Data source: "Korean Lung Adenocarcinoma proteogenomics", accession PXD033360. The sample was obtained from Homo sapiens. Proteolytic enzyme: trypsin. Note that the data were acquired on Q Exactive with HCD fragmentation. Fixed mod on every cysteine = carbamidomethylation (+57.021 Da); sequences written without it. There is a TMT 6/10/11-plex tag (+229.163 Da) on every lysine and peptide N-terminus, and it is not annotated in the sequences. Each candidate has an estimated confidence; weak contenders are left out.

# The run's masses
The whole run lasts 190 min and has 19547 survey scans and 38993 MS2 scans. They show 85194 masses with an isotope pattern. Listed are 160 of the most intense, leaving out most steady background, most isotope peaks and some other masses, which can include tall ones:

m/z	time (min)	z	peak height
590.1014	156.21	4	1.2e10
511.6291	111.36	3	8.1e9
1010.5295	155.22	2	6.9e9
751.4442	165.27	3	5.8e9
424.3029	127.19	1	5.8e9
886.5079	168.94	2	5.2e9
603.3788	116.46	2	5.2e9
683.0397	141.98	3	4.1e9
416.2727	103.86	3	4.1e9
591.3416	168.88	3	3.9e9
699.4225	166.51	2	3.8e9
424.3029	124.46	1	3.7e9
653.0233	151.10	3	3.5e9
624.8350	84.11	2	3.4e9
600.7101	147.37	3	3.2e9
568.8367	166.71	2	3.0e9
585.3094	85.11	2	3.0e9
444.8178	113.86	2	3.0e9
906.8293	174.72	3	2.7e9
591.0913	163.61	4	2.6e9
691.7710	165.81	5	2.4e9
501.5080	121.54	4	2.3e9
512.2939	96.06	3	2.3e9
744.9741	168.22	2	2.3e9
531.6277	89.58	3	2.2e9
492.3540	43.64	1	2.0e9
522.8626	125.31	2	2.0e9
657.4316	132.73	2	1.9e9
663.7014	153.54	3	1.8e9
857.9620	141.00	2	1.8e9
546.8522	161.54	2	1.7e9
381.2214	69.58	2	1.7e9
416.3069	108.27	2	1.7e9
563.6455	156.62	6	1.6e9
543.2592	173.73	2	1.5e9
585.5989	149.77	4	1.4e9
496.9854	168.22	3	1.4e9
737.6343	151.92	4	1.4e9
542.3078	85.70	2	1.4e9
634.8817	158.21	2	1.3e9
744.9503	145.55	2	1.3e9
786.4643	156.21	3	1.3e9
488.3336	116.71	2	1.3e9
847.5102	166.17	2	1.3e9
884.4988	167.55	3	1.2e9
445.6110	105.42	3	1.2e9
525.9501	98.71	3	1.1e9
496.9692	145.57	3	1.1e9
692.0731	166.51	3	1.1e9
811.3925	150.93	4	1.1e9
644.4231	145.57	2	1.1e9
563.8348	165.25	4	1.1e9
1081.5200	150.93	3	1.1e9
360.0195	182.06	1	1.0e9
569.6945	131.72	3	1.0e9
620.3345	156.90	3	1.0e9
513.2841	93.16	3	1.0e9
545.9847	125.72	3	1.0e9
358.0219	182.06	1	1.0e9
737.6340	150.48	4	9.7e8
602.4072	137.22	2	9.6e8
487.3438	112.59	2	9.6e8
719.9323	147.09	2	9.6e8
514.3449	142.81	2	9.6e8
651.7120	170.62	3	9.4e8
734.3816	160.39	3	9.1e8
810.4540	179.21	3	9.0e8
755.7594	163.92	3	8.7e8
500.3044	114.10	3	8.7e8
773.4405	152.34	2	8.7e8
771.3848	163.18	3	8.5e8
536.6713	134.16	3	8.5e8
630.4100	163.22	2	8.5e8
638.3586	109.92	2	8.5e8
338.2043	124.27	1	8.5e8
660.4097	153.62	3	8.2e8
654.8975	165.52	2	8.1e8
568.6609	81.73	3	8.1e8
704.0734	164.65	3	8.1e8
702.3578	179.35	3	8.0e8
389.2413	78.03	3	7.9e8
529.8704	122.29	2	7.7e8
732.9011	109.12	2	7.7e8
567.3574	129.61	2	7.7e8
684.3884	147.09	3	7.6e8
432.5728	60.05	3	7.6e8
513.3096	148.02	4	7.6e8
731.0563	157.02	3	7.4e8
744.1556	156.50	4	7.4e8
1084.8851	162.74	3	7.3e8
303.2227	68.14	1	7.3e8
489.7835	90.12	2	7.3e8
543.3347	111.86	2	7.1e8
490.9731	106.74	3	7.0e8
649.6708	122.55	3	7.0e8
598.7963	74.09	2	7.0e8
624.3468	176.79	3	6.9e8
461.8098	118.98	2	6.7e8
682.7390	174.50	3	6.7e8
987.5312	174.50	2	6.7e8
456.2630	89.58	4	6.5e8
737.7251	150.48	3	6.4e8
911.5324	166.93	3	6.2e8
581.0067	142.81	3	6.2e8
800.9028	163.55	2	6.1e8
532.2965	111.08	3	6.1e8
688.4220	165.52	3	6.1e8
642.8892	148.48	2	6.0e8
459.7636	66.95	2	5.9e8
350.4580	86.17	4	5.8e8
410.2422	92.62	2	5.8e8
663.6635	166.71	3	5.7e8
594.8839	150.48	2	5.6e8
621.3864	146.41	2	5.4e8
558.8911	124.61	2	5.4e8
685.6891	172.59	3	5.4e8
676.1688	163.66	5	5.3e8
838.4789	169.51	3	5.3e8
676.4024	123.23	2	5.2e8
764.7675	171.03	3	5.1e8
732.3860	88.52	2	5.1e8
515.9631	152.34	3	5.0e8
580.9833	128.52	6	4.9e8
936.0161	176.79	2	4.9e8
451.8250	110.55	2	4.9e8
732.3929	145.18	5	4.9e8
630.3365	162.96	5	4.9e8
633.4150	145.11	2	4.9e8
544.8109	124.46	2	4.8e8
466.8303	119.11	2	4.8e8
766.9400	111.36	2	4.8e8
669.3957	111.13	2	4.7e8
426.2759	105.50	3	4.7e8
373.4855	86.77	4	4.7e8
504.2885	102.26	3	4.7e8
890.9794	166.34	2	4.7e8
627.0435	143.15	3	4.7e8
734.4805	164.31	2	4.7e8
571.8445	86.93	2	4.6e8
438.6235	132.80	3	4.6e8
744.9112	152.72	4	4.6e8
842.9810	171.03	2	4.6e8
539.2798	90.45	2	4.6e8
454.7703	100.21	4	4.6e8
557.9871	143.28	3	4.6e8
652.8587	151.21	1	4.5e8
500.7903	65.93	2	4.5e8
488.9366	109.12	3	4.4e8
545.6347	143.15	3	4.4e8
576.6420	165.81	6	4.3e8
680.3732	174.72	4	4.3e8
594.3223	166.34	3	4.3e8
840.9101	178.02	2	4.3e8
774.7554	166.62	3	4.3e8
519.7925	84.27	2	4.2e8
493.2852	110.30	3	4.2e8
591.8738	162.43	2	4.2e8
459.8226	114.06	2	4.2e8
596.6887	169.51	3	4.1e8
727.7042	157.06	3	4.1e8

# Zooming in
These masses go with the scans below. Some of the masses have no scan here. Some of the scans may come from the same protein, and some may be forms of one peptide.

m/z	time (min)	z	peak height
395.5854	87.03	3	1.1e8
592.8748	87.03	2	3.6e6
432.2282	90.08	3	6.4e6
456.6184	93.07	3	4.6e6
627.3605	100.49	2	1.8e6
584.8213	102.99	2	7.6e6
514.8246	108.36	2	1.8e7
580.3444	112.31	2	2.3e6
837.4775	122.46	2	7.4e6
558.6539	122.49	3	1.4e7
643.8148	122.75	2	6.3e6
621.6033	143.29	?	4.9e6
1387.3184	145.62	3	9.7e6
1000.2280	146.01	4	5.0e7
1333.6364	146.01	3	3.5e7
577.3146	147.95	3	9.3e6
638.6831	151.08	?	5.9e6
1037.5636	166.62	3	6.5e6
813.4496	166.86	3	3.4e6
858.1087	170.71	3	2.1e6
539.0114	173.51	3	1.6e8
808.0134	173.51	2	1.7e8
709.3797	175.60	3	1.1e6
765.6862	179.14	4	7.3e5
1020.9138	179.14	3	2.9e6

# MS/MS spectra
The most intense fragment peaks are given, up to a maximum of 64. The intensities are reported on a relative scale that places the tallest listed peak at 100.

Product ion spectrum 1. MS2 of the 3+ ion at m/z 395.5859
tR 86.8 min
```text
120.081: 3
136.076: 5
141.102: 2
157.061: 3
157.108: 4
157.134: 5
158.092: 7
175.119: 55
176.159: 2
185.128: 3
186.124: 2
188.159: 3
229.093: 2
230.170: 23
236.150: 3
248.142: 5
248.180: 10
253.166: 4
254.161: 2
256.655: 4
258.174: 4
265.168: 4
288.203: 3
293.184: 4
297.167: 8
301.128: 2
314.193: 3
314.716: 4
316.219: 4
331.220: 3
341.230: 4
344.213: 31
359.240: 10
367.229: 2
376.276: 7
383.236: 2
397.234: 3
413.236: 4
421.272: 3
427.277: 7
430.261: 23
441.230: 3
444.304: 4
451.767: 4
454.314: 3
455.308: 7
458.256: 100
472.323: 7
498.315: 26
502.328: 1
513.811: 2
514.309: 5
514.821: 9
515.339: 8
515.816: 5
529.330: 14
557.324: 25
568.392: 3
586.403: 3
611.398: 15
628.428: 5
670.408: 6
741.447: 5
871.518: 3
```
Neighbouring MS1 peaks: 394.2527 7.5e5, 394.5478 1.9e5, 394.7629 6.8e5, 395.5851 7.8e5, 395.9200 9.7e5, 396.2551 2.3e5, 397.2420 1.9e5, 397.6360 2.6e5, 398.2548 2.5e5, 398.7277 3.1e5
Peaks accounted for:
  175.12 y1
  331.22 y2
  444.30 y3
  515.34 y4
  258.17 y4 2+
  628.43 y5
  314.72 y5 2+
  421.27 y7 2+
  344.21 b1
  458.26 b2
  557.32 b3
  670.41 b4
  741.45 b5
  157.11 y1-H2O
  158.09 y1-NH3
  314.19 y2-NH3
  427.28 y3-NH3
  498.32 y4-NH3
  611.40 y5-NH3
  441.23 b2-NH3
  316.22 a1
  430.26 a2
  529.33 a3
  157.13 internal LA-CO
  185.13 internal LA
  341.23 internal AIR
  454.31 internal LAIR
  230.17 cleaved tag
Suggested sequence: NNVLAIRR
ID confidence: 99%
From: Olfactomedin-4 (OLFM4, Q6UX06)

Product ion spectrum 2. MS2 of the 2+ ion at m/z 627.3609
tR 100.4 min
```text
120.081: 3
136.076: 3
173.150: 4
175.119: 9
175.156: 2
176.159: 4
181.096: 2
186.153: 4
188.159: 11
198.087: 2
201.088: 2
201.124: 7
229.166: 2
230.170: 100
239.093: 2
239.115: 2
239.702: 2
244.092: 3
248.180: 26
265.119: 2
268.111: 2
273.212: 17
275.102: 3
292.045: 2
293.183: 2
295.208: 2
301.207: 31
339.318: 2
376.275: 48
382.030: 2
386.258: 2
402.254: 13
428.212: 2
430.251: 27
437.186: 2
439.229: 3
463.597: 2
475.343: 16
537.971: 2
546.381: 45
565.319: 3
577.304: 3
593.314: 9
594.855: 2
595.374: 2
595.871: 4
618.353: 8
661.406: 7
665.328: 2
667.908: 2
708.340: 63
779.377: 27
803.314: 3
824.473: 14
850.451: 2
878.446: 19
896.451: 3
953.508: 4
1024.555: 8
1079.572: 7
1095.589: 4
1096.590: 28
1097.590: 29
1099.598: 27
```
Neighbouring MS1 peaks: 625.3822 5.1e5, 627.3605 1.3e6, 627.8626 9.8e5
Peaks accounted for:
  376.28 y1
  475.34 y2
  546.38 y3
  661.41 y4
  824.47 y5
  953.51 y6
  301.21 b1
  430.25 b2
  593.31 b3
  708.34 b4
  779.38 b5
  878.45 b6
  273.21 a1
  402.25 a2
  565.32 a3
  850.45 a6
  618.35 precursor-H2O 2+
  136.08 imm Y
  230.17 cleaved tag
Suggested sequence: AEYDAVK
ID confidence: 99%
From: Nesprin-3 (SYNE3, Q6ZMZ3)

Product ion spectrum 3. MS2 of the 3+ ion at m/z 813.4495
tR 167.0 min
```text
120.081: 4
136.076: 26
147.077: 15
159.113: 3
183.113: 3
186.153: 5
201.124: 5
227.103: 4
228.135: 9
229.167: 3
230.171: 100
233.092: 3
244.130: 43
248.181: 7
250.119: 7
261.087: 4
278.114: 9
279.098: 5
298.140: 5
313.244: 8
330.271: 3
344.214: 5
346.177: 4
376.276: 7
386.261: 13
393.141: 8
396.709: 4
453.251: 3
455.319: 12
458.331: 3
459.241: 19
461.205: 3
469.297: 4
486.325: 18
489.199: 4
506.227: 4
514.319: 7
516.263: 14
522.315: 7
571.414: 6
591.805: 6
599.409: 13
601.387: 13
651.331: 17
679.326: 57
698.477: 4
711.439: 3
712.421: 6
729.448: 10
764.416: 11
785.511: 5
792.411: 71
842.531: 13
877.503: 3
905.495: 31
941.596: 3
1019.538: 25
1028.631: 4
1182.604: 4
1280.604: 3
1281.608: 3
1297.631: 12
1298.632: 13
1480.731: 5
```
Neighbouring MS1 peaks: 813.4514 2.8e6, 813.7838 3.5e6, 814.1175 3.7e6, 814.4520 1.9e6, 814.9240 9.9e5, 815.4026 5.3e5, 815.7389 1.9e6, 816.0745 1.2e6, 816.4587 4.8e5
Peaks accounted for:
  147.08 y1
  244.13 y2
  601.39 y3
  729.45 y4
  842.53 y5
  941.60 y6
  1028.63 y7
  344.21 b1
  459.24 b2
  516.26 b3
  679.33 b4
  792.41 b5
  905.50 b6
  1019.54 b7
  1182.60 b8
  1297.63 b9
  227.10 y2-NH3
  711.44 y4-H2O
  712.42 y4-NH3
  1280.60 b9-NH3
  1480.73 b11-NH3
  651.33 a4
  764.42 a5
  877.50 a6
  183.11 internal LS-H2O
  201.12 internal LS
  228.14 internal LN
  250.12 internal NY-CO
  278.11 internal NY
  279.10 internal YD
  393.14 internal NYD
  455.32 internal KP
  458.33 internal QK-CO
  486.33 internal QK
  506.23 internal LNYD
  599.41 internal LQK
  698.48 internal VLQK
  136.08 imm Y
  230.17 cleaved tag
  1281.61 b9-NH3 M+1
  1298.63 b9 M+1
Suggested sequence: NDGYLLNYDLSVLQKPQ
ID confidence: 99%
From: Olfactomedin-4 (OLFM4, Q6UX06)

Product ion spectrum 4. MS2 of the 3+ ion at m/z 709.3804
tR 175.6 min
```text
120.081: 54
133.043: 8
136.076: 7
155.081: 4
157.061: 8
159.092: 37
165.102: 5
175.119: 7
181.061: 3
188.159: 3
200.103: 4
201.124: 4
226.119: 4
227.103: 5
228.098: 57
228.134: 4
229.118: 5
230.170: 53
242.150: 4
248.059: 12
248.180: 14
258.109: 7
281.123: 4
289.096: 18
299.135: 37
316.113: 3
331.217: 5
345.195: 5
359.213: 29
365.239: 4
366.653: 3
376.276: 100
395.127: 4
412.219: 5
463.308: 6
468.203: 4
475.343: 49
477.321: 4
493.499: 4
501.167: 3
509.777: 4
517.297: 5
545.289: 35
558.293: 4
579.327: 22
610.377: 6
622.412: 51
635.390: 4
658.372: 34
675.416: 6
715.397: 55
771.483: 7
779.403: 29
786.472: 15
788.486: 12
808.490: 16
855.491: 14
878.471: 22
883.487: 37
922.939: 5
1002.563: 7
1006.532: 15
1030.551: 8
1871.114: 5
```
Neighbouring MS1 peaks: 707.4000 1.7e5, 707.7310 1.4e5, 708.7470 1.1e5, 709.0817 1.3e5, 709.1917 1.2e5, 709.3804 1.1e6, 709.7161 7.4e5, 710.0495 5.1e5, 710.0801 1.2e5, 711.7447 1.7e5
Peaks accounted for:
  376.28 y1
  475.34 y2
  622.41 y3
  808.49 y4
  359.21 b1
  545.29 b2
  658.37 b3
  715.40 b4
  883.49 b6
  1030.55 b7
  331.22 a1
  517.30 a2
  855.49 a6
  1002.56 a7
  155.08 internal GP
  226.12 internal GPA
  289.10 internal CQ
  120.08 imm F
  133.04 imm C(cam)
  159.09 imm W
  230.17 cleaved tag
Suggested sequence: EWIGPAFCQWFVK
ID confidence: 99%
From: Carboxypeptidase A6 (CPA6, Q8N4T0)

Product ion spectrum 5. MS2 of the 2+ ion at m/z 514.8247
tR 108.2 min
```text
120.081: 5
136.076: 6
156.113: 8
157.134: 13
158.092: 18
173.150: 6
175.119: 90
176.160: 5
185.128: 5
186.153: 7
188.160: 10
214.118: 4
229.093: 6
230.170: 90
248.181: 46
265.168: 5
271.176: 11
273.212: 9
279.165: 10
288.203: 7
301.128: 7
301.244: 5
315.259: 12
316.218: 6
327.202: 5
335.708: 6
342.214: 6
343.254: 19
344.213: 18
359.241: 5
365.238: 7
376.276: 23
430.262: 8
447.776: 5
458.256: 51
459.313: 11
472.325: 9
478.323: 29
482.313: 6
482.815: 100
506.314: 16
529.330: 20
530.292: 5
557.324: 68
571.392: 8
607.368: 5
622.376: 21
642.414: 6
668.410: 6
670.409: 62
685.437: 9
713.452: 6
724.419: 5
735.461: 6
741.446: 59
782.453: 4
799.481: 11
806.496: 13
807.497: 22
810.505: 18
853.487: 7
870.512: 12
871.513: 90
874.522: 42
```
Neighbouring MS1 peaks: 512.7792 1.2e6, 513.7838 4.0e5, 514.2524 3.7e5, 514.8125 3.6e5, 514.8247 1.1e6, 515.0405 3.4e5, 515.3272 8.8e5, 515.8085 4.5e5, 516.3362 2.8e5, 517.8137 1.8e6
Relative to scan 1, this peptide measures about 156.10 Da lighter. Recurring here: that scan's b1, b2, b3, b4, b5 and y1. Moved by the same mass: scan 1's y3 to 288.20 (y2 here), y4 to 359.24 (y3 here), y5 to 472.33 (y4 here).
Peaks accounted for:
  175.12 y1
  288.20 y2
  359.24 y3
  472.33 y4
  571.39 y5
  685.44 y6
  344.21 b1
  458.26 b2
  557.32 b3
  670.41 b4
  741.45 b5
  158.09 y1-NH3
  271.18 y2-NH3
  342.21 y3-NH3
  668.41 y6-NH3
  724.42 b5-NH3
  316.22 a1
  430.26 a2
  529.33 a3
  642.41 a4
  713.45 a5
  506.31 precursor-NH3 2+
  327.20 internal NVL
  230.17 cleaved tag
Suggested sequence: NNVLAIR
ID confidence: 99%
From: Olfactomedin-4 (OLFM4, Q6UX06)

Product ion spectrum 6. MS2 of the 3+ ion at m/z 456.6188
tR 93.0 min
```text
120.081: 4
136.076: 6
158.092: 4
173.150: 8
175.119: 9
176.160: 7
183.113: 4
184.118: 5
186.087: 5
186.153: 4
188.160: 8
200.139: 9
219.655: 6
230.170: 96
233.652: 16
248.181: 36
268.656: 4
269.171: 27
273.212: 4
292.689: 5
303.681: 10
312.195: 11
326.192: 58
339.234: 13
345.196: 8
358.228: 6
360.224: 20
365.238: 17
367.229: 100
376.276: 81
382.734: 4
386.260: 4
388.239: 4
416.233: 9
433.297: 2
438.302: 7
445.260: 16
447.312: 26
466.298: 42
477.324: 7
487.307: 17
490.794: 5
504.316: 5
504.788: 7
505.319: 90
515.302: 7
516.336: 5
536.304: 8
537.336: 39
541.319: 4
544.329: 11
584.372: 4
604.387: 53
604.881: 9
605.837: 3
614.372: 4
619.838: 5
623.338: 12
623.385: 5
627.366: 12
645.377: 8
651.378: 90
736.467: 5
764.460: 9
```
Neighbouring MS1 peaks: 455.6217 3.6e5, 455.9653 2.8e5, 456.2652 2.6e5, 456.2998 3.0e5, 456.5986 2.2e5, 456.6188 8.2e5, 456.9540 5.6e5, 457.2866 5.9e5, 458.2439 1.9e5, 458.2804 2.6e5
Peaks accounted for:
  376.28 y1
  505.32 y2
  604.39 y3
  367.23 b1
  184.12 b1 2+
  466.30 b2
  233.65 b2 2+
  537.34 b3
  269.17 b3 2+
  651.38 b4
  326.19 b4 2+
  764.46 b5
  382.73 b5 2+
  487.31 y2-H2O
  339.23 a1
  438.30 a2
  623.39 a4
  736.47 a5
  158.09 internal AN-CO
  186.09 internal AN
  230.17 cleaved tag
Suggested sequence: HVANIVEK
ID confidence: 99%
From: Tripartite motif-containing protein 5 (TRIM5, Q9C035)

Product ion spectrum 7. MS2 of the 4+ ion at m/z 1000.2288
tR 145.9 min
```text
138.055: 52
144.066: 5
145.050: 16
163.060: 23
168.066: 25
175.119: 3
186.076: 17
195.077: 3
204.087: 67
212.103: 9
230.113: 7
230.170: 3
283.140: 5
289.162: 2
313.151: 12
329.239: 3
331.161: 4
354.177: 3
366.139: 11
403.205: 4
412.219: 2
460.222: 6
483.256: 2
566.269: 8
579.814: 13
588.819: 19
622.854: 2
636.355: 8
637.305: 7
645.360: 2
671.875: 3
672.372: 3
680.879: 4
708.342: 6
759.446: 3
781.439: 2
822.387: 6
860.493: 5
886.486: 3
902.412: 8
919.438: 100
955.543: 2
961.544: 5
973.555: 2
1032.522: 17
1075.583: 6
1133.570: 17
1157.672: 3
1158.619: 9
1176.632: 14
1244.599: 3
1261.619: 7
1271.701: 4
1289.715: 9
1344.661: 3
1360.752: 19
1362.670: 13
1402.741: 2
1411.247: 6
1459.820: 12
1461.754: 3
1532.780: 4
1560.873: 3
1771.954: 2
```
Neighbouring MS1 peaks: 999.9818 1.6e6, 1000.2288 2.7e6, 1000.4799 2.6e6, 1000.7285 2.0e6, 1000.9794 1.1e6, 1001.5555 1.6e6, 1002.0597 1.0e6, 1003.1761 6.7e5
Peaks accounted for: none made
Suggested sequence: no confident match

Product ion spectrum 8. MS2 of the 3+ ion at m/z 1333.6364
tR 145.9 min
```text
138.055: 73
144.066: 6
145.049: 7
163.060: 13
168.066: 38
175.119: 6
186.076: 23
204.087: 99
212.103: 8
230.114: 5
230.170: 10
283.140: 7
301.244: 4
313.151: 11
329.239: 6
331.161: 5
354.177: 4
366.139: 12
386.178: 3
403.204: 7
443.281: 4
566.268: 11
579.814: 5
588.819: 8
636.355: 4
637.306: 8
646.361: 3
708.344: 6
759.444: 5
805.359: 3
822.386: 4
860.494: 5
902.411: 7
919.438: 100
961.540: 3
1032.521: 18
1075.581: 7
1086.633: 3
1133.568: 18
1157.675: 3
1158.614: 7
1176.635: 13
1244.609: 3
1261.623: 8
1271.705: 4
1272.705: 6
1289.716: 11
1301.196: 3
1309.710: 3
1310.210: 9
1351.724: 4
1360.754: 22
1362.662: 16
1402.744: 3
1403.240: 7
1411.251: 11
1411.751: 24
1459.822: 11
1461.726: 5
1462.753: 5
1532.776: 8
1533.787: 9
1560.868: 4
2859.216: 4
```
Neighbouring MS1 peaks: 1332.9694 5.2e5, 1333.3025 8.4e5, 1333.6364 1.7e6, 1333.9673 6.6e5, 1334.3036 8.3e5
Peaks accounted for:
  175.12 y1
  403.20 y3
  566.27 y4
  637.31 y5
  708.34 y6
  822.39 y7
  919.44 y8
  1032.52 y9
  1133.57 y10
  1261.62 y11
  1362.66 y12
  1532.78 y14
  329.24 b1
  443.28 b2
  1086.63 b8
  1157.68 b9
  386.18 y3-NH3
  805.36 y7-NH3
  902.41 y8-NH3
  1244.61 y11-NH3
  301.24 a1
  138.06 HexNAc fragment oxonium
  144.07 HexNAc fragment oxonium
  168.07 HexNAc-2H2O oxonium
  186.08 HexNAc-H2O oxonium
  204.09 HexNAc oxonium
  366.14 HexHexNAc oxonium
  1309.71 Y0 2+
  1411.25 Y1 2+
  212.10 internal PN
  230.11 internal TQ
  283.14 internal PNA
  313.15 internal TQT-H2O
  331.16 internal TQT
  354.18 internal PNAA
  230.17 cleaved tag
  1310.21 Y0 2+ M+1
  1411.75 Y1 2+ M+1
  1533.79 y14 M+1
Suggested sequence: VN[+1378.4757]LTTNTIAVTQTLPNAAYNNR selected as M+2
ID confidence: 90%
From: Olfactomedin-4 (OLFM4, Q6UX06)

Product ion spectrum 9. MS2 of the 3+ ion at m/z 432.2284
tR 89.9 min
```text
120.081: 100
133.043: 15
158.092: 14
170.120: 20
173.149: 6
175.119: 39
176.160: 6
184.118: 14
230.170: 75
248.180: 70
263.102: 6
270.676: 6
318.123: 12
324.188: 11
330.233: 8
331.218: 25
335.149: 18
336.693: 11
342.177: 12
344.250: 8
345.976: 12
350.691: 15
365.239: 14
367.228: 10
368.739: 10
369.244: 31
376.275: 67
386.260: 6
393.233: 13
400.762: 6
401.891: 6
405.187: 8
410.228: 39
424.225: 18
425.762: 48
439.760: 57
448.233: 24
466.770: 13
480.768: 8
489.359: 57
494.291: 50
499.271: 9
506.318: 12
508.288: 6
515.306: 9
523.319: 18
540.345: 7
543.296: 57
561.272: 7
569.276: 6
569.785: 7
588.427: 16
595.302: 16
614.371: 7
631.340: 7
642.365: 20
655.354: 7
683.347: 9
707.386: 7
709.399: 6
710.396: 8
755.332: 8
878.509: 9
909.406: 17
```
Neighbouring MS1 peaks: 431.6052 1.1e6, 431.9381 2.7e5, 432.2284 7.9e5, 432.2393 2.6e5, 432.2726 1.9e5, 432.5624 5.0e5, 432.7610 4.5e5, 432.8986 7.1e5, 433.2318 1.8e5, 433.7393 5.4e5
Peaks accounted for:
  175.12 y1
  335.15 y2
  448.23 y3
  595.30 y4
  755.33 y5
  909.41 y7
  540.35 b3
  270.68 b3 2+
  350.69 b4 2+
  424.23 b5 2+
  480.77 b6 2+
  158.09 y1-NH3
  318.12 y2-NH3
  523.32 b3-NH3
  683.35 b4-NH3
  342.18 b4-NH3 2+
  120.08 imm F
  133.04 imm C(cam)
  230.17 cleaved tag
Suggested sequence: RPGCFLCR
ID confidence: 99%
From: Peroxiredoxin-like 2A (PRXL2A, Q9BRX8)

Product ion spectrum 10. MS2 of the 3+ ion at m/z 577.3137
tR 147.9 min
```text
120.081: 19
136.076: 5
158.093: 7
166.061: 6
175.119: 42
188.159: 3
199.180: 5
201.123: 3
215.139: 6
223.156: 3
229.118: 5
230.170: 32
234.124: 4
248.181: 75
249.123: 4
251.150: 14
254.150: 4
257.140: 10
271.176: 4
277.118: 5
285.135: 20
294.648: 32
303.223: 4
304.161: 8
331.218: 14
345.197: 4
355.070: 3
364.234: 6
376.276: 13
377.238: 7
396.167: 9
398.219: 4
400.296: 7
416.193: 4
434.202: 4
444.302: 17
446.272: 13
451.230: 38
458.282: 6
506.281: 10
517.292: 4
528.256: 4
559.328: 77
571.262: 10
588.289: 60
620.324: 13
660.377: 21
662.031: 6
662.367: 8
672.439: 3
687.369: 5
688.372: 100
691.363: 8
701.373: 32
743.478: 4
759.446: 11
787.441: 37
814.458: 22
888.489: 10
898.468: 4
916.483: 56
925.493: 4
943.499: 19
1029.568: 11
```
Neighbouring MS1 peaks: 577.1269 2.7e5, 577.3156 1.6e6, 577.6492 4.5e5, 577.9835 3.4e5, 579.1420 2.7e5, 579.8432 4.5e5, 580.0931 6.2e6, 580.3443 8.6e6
Peaks accounted for:
  175.12 y1
  304.16 y2
  451.23 y3
  588.29 y4
  294.65 y4 2+
  701.37 y5
  814.46 y6
  943.50 y7
  331.22 b1
  444.30 b2
  559.33 b3
  688.37 b4
  787.44 b5
  916.48 b6
  1029.57 b7
  158.09 y1-NH3
  434.20 y3-NH3
  571.26 y4-NH3
  925.49 y7-H2O
  691.36 y11-H2O 2+
  898.47 b6-H2O
  303.22 a1
  660.38 a4
  759.45 a5
  888.49 a6
  201.12 internal LD-CO
  223.16 internal IH-CO
  229.12 internal LD
  249.12 internal FE-CO
  251.15 internal IH
  257.14 internal HF-CO
  277.12 internal FE
  285.14 internal HF
  364.23 internal LIH
  398.22 internal IHF
  120.08 imm F
  230.17 cleaved tag
Suggested sequence: TLDEVELIHFER
ID confidence: 99%
From: FACT complex subunit SPT16 (SUPT16H, Q9Y5B9)

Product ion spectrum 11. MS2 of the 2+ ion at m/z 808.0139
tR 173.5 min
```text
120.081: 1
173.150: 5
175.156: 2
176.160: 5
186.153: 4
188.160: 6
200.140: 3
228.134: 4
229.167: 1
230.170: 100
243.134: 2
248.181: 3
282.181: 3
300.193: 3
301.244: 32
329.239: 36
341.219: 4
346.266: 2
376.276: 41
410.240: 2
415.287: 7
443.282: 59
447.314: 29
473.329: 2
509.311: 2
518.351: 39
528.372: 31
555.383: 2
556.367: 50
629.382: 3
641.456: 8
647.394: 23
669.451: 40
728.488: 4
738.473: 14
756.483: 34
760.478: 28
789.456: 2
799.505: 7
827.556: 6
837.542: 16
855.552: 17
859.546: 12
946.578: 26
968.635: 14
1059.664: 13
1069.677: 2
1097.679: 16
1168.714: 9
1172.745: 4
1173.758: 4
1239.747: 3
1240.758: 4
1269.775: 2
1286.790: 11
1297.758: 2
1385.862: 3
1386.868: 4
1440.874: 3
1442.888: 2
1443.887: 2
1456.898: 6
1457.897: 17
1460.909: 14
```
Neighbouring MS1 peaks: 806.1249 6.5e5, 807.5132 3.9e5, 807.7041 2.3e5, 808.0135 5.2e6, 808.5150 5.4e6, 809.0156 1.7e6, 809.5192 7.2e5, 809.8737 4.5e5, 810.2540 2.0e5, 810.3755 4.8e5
Peaks accounted for:
  376.28 y1
  447.31 y2
  518.35 y3
  647.39 y4
  760.48 y5
  859.55 y6
  946.58 y7
  1059.66 y8
  1172.75 y9
  1286.79 y10
  329.24 b1
  443.28 b2
  556.37 b3
  669.45 b4
  756.48 b5
  855.55 b6
  968.64 b7
  1097.68 b8
  1168.71 b9
  1239.75 b10
  629.38 y4-H2O
  1269.78 y10-NH3
  738.47 b5-H2O
  837.54 b6-H2O
  301.24 a1
  415.29 a2
  528.37 a3
  641.46 a4
  728.49 a5
  827.56 a6
  1069.68 a8
  799.51 precursor-NH3 2+
  200.14 internal NL-CO
  228.13 internal NL
  243.13 internal LE
  282.18 internal LSV-H2O
  300.19 internal LSV
  341.22 internal NLL
  230.17 cleaved tag
  1173.76 y9 M+1
  1240.76 b10 M+1
Suggested sequence: VNLLSVLEAAK
ID confidence: 99%
From: Peroxiredoxin-like 2A (PRXL2A, Q9BRX8)

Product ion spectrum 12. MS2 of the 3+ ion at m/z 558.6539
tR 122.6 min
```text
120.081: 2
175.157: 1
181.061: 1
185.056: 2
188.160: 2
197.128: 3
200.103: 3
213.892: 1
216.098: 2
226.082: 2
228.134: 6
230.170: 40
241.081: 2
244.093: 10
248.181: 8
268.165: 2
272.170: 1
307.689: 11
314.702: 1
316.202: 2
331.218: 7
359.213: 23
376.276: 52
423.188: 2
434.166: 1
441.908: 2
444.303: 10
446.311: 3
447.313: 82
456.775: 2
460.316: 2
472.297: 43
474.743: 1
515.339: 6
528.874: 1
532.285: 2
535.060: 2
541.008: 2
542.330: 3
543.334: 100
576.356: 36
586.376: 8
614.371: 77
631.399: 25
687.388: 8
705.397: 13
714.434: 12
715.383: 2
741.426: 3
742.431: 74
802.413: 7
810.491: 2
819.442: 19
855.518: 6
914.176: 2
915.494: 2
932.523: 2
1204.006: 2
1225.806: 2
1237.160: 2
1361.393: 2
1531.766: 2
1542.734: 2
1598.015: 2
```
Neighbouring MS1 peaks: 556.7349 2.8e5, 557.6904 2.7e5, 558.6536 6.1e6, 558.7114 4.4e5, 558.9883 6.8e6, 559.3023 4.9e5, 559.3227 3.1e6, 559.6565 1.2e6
Peaks accounted for:
  376.28 y1
  447.31 y2
  576.36 y3
  705.40 y4
  819.44 y5
  932.52 y6
  359.21 b1
  472.30 b2
  543.33 b3
  614.37 b4
  742.43 b5
  855.52 b6
  687.39 y4-H2O
  802.41 y5-NH3
  915.49 y6-NH3
  331.22 a1
  444.30 a2
  515.34 a3
  586.38 a4
  714.43 a5
  200.10 internal AQ
  216.10 internal NE-CO
  226.08 internal NE-H2O
  228.13 internal LN
  244.09 internal NE
  230.17 cleaved tag
Suggested sequence: ELAAQLNEEAK
ID confidence: 99%
From: FACT complex subunit SPT16 (SUPT16H, Q9Y5B9)

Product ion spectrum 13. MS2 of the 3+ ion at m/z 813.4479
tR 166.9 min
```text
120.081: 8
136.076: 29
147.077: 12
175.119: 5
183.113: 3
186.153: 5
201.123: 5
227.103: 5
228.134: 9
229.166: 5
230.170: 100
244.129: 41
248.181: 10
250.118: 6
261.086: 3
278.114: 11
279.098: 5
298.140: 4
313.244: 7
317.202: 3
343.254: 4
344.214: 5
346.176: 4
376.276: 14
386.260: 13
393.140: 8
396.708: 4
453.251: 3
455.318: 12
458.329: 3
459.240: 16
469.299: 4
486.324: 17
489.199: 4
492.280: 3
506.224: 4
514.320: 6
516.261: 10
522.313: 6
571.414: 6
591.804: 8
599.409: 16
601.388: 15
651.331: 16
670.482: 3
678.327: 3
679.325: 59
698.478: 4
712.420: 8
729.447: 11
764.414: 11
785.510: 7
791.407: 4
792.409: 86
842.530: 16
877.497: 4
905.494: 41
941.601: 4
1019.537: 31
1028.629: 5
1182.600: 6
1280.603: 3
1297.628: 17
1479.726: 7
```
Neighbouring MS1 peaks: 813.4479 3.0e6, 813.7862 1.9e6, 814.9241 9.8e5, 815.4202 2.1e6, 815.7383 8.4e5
Same precursor as scan 3 and at about the same time. Recurring here: that scan's b9, y1, y2, y3, y4, y5, y6 and y7.
Peaks accounted for:
  147.08 y1
  244.13 y2
  601.39 y3
  729.45 y4
  842.53 y5
  941.60 y6
  1028.63 y7
  344.21 b1
  459.24 b2
  516.26 b3
  679.33 b4
  792.41 b5
  905.49 b6
  1019.54 b7
  1182.60 b8
  1297.63 b9
  227.10 y2-NH3
  712.42 y4-NH3
  1280.60 b9-NH3
  1479.73 b11-H2O
  651.33 a4
  764.41 a5
  877.50 a6
  183.11 internal LS-H2O
  201.12 internal LS
  228.13 internal LN
  250.12 internal NY-CO
  278.11 internal NY
  279.10 internal YD
  393.14 internal NYD
  455.32 internal KP
  458.33 internal QK-CO
  486.32 internal QK
  506.22 internal LNYD
  599.41 internal LQK
  698.48 internal VLQK
  136.08 imm Y
  230.17 cleaved tag
Suggested sequence: NDGYLLNYDLSVLQKPQ
ID confidence: 99%
From: Olfactomedin-4 (OLFM4, Q6UX06)

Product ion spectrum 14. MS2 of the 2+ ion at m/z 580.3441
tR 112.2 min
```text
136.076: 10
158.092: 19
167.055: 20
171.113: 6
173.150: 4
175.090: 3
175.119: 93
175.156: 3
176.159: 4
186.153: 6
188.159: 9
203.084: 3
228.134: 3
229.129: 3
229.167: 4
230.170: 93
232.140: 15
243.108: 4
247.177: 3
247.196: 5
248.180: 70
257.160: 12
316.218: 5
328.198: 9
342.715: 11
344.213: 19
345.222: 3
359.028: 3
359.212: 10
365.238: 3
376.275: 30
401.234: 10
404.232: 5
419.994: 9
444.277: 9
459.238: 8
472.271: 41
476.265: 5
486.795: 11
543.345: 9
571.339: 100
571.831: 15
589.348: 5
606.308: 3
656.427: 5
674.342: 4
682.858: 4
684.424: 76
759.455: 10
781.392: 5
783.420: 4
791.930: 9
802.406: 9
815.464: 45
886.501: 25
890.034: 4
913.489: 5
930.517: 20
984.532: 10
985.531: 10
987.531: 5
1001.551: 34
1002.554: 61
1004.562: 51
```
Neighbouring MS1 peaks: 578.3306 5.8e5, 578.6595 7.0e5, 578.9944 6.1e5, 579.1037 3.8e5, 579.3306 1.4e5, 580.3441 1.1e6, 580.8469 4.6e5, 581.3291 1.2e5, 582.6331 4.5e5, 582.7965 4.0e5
Peaks accounted for:
  175.12 y1
  345.22 y3
  476.27 y4
  589.35 y5
  759.46 y7
  344.21 b1
  401.23 b2
  472.27 b3
  571.34 b4
  684.42 b5
  815.46 b6
  886.50 b7
  158.09 y1-NH3
  257.16 y2-NH3
  328.20 y3-NH3
  459.24 y4-NH3
  316.22 a1
  444.28 a3
  543.35 a4
  656.43 a5
  571.83 precursor-NH3 2+
  171.11 internal AV
  175.09 internal MA-CO
  203.08 internal MA
  228.13 internal GAV
  230.17 cleaved tag
Suggested sequence: NGAVIMAVR
ID confidence: 99%
From: Peroxiredoxin-like 2A (PRXL2A, Q9BRX8)

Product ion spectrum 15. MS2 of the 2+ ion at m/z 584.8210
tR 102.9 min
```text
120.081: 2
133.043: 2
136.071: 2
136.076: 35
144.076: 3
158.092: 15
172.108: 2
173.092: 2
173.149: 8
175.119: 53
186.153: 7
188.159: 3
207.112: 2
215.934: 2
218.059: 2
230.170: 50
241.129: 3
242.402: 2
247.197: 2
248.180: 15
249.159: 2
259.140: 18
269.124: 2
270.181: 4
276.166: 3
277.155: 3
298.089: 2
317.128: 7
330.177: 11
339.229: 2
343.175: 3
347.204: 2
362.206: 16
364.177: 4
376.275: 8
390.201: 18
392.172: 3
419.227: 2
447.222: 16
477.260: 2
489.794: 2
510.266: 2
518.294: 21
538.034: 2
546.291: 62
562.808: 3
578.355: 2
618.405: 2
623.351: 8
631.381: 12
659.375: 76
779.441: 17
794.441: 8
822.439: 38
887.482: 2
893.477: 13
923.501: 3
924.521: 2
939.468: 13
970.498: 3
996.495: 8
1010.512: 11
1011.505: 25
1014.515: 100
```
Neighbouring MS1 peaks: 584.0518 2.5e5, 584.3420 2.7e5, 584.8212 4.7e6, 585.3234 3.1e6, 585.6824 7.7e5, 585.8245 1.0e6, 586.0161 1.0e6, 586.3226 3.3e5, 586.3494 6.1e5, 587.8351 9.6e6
Peaks accounted for:
  175.12 y1
  276.17 y2
  347.20 y3
  510.27 y4
  623.35 y5
  779.44 y7
  390.20 b1
  447.22 b2
  546.29 b3
  659.38 b4
  822.44 b5
  893.48 b6
  158.09 y1-NH3
  259.14 y2-NH3
  330.18 y3-NH3
  362.21 a1
  419.23 a2
  518.29 a3
  631.38 a4
  794.44 a5
  173.09 internal AT
  249.16 internal LY-CO
  270.18 internal GVL
  277.16 internal LY
  133.04 imm C(cam)
  136.08 imm Y
  230.17 cleaved tag
Suggested sequence: CGVLYATR
ID confidence: 99%
From: Olfactomedin-4 (OLFM4, Q6UX06)

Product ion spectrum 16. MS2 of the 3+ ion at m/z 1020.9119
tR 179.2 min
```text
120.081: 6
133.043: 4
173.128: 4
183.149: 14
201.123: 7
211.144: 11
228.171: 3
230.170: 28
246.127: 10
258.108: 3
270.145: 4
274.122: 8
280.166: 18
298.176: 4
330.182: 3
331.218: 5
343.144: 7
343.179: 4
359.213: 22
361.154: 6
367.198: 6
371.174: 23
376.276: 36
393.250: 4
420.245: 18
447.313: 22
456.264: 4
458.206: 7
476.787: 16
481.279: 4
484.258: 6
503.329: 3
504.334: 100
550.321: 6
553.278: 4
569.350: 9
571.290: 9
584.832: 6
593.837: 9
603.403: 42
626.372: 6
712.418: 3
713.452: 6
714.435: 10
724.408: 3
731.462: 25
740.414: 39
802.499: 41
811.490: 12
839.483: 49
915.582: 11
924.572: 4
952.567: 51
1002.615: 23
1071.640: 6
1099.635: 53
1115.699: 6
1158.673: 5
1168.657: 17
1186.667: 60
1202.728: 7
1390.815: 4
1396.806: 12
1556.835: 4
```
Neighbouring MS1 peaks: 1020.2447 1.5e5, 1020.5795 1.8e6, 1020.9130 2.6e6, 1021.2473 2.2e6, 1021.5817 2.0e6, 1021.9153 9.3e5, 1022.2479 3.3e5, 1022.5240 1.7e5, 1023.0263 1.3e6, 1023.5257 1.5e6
Peaks accounted for:
  376.28 y1
  447.31 y2
  504.33 y3
  603.40 y4
  731.46 y5
  802.50 y6
  915.58 y7
  1002.62 y8
  1115.70 y9
  1202.73 y10
  1390.82 y12
  359.21 b1
  456.26 b2
  569.35 b3
  626.37 b4
  740.41 b5
  839.48 b6
  952.57 b7
  1099.64 b8
  1186.67 b9
  1396.81 b11
  1556.84 b12
  714.44 y5-NH3
  1168.66 b9-H2O
  331.22 a1
  712.42 a5
  811.49 a6
  924.57 a7
  1071.64 a8
  1158.67 a9
  173.13 internal LS-CO
  183.15 internal PL-CO
  201.12 internal LS
  211.14 internal PL
  246.13 internal IC-CO
  274.12 internal IC
  280.17 internal SPI-H2O
  298.18 internal SPI
  343.14 internal CLS-H2O
  361.15 internal CLS
  371.17 internal PIC
  458.21 internal SPIC
  481.28 internal PLGNV
  484.26 internal PICL
  571.29 internal PICLS
  120.08 imm F
  133.04 imm C(cam)
  230.17 cleaved tag
Suggested sequence: EPLGNVLFSPICLSTSLSLAQVGAK selected as M+1
ID confidence: 99%
From: Serpin B5 (SERPINB5, P36952)

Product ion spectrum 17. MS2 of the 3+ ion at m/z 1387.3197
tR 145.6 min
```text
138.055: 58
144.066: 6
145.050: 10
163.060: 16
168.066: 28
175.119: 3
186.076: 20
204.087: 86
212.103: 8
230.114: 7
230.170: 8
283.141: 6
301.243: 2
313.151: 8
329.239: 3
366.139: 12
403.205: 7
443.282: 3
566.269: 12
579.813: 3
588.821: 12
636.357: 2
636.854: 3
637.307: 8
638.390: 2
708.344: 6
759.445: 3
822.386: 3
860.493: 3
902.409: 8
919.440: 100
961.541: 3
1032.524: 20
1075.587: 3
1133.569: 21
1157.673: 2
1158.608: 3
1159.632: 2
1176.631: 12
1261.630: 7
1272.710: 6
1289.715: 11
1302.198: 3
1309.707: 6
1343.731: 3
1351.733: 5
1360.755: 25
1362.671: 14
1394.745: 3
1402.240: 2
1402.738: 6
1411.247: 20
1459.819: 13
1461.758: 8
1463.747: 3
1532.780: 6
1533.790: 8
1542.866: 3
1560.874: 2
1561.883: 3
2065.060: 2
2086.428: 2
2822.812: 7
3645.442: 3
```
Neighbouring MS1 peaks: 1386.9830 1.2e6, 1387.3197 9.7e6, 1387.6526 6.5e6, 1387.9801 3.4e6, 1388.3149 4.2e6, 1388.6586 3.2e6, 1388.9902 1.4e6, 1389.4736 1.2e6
Peaks accounted for:
  175.12 y1
  403.21 y3
  566.27 y4
  637.31 y5
  708.34 y6
  822.39 y7
  919.44 y8
  1032.52 y9
  1133.57 y10
  1261.63 y11
  1362.67 y12
  1461.76 y13
  1532.78 y14
  329.24 b1
  443.28 b2
  1157.67 b9
  902.41 y8-NH3
  301.24 a1
  138.06 HexNAc fragment oxonium
  144.07 HexNAc fragment oxonium
  168.07 HexNAc-2H2O oxonium
  186.08 HexNAc-H2O oxonium
  204.09 HexNAc oxonium
  366.14 HexHexNAc oxonium
  1309.71 Y0 2+
  1411.25 Y1 2+
  212.10 internal PN
  230.11 internal TQ
  283.14 internal PNA
  230.17 cleaved tag
  1533.79 y14 M+1
Suggested sequence: VN[+1540.5285]LTTNTIAVTQTLPNAAYNNR selected as M+1
ID confidence: 90%
From: Olfactomedin-4 (OLFM4, Q6UX06)

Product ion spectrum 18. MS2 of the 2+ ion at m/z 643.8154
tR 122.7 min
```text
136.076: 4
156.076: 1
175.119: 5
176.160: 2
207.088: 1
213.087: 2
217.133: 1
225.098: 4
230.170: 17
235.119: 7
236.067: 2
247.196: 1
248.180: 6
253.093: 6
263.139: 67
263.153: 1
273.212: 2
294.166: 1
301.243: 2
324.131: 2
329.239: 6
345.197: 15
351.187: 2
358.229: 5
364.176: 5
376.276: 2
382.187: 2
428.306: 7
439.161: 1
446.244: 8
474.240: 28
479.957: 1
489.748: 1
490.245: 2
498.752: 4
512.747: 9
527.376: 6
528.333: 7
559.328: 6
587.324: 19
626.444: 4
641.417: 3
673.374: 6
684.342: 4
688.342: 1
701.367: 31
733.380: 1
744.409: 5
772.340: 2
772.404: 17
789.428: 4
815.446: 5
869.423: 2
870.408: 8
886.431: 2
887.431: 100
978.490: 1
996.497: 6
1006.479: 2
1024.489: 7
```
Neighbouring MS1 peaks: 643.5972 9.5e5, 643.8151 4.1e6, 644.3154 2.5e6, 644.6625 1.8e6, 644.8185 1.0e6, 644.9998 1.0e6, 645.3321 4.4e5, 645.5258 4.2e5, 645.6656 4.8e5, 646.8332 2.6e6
Peaks accounted for:
  263.14 y2
  345.20 b1
  474.24 b2
  587.32 b3
  701.37 b4
  772.40 b5
  887.43 b6
  1024.49 b7
  512.75 b7 2+
  382.19 y3-H2O
  684.34 b4-NH3
  869.42 b6-H2O
  870.41 b6-NH3
  1006.48 b7-H2O
  446.24 a2
  559.33 a3
  673.37 a4
  744.41 a5
  996.50 a7
  225.10 internal DH-CO
  235.12 internal HP
  253.09 internal DH
  324.13 internal ADH
  230.17 cleaved tag
Suggested sequence: DELNADHPF
ID confidence: 99%
From: Serpin B5 (SERPINB5, P36952)

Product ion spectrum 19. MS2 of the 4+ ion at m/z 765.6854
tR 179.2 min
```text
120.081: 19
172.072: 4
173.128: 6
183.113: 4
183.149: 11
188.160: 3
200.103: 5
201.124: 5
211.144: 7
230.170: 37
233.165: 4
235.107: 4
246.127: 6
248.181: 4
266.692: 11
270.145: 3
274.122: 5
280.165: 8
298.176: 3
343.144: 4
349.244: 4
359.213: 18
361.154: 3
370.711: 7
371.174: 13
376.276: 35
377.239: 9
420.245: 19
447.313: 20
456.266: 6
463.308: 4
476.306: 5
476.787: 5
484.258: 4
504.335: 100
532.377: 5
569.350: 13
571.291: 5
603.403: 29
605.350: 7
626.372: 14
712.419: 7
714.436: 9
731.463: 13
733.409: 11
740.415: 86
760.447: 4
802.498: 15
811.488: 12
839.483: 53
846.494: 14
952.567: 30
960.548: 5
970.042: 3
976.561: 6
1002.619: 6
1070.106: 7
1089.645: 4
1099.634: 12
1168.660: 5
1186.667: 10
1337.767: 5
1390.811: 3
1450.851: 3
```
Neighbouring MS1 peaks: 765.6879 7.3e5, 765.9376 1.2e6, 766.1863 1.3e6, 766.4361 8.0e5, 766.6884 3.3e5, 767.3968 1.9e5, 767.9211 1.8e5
Peaks accounted for:
  376.28 y1
  447.31 y2
  504.34 y3
  603.40 y4
  731.46 y5
  802.50 y6
  1002.62 y8
  1390.81 y12
  359.21 b1
  456.27 b2
  569.35 b3
  626.37 b4
  740.42 b5
  839.48 b6
  952.57 b7
  1099.63 b8
  1186.67 b9
  714.44 y5-NH3
  1168.66 b9-H2O
  712.42 a5
  811.49 a6
  172.07 internal GN
  173.13 internal LS-CO
  183.11 internal LS-H2O
  183.15 internal PL-CO
  200.10 internal AQ
  201.12 internal LS
  211.14 internal PL
  235.11 internal FS
  246.13 internal IC-CO
  274.12 internal IC
  280.17 internal SPI-H2O
  298.18 internal SPI
  343.14 internal CLS-H2O
  361.15 internal CLS
  371.17 internal PIC
  484.26 internal PICL
  571.29 internal PICLS
  120.08 imm F
  230.17 cleaved tag
Suggested sequence: EPLGNVLFSPICLSTSLSLAQVGAK
ID confidence: 99%
From: Serpin B5 (SERPINB5, P36952)

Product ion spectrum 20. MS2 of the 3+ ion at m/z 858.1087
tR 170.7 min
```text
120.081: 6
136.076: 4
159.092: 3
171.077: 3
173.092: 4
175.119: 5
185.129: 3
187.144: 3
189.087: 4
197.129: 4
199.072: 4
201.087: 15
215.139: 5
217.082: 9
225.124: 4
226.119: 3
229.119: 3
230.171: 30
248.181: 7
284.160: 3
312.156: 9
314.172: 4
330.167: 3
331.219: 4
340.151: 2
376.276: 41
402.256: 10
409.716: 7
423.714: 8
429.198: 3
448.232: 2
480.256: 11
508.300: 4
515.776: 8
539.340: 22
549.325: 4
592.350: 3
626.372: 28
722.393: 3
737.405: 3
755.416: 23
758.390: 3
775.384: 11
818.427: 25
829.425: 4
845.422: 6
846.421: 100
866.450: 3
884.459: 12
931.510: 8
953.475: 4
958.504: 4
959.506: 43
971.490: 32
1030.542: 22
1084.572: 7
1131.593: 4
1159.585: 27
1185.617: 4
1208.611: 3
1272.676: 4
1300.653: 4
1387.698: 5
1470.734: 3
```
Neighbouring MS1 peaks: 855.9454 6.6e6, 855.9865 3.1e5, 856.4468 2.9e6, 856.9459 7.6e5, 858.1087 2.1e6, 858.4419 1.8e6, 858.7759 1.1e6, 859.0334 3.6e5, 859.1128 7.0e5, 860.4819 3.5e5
Peaks accounted for:
  175.12 y1
  448.23 y3
  758.39 b6
  829.43 b7
  159.09 imm W
  230.17 cleaved tag
Suggested sequence: SSPEGAAVVQEELRELAESWR
ID confidence: 60%
From: Nesprin-3 (SYNE3, Q6ZMZ3), if the peptide is right

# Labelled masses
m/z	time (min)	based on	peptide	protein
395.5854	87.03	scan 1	NNVLAIRR	OLFM4
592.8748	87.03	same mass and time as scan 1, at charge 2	NNVLAIRR	OLFM4
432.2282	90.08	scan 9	RPGCFLCR	PRXL2A
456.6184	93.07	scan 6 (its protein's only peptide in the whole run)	HVANIVEK	TRIM5 (rests on one peptide)
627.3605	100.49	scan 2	AEYDAVK	SYNE3
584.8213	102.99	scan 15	CGVLYATR	OLFM4
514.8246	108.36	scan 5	NNVLAIR	OLFM4
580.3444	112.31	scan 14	NGAVIMAVR	PRXL2A
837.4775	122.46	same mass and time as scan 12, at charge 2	ELAAQLNEEAK	SUPT16H
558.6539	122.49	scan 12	ELAAQLNEEAK	SUPT16H
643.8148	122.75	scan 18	DELNADHPF	SERPINB5
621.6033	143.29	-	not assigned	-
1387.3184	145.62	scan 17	VN[+1540.5285]LTTNTIAVTQTLPNAAYNNR selected as M+1	OLFM4
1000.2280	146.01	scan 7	not assigned	-
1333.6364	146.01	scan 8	VN[+1378.4757]LTTNTIAVTQTLPNAAYNNR selected as M+2	OLFM4
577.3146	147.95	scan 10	TLDEVELIHFER	SUPT16H
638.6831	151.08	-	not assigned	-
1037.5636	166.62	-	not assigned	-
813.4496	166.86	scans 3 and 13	NDGYLLNYDLSVLQKPQ	OLFM4
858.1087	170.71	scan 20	SSPEGAAVVQEELRELAESWR (uncertain)	SYNE3, if the peptide is right
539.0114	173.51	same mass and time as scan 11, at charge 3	VNLLSVLEAAK	PRXL2A
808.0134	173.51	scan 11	VNLLSVLEAAK	PRXL2A
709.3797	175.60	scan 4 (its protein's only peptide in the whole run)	EWIGPAFCQWFVK	CPA6 (rests on one peptide)
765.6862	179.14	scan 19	EPLGNVLFSPICLSTSLSLAQVGAK	SERPINB5
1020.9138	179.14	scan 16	EPLGNVLFSPICLSTSLSLAQVGAK selected as M+1	SERPINB5

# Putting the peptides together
- Scans 1, 3, 5, 8, 13, 15 and 17: 5 peptides of Olfactomedin-4 (OLFM4, Q6UX06). These scans cover residues 207-214, 351-372, 437-444 and 494-510 of its 510 residues.
- Scans 9, 11 and 14: 3 peptides of Peroxiredoxin-like 2A (PRXL2A, Q9BRX8). These scans cover residues 73-89 and 207-217 of its 229 residues.
- Scans 10 and 12: 2 peptides of FACT complex subunit SPT16 (SUPT16H, Q9Y5B9). These scans cover residues 480-490 and 836-847 of its 1047 residues.
- Scans 16, 18 and 19: 2 peptides of Serpin B5 (SERPINB5, P36952). These scans cover residues 23-47 and 346-354 of its 375 residues.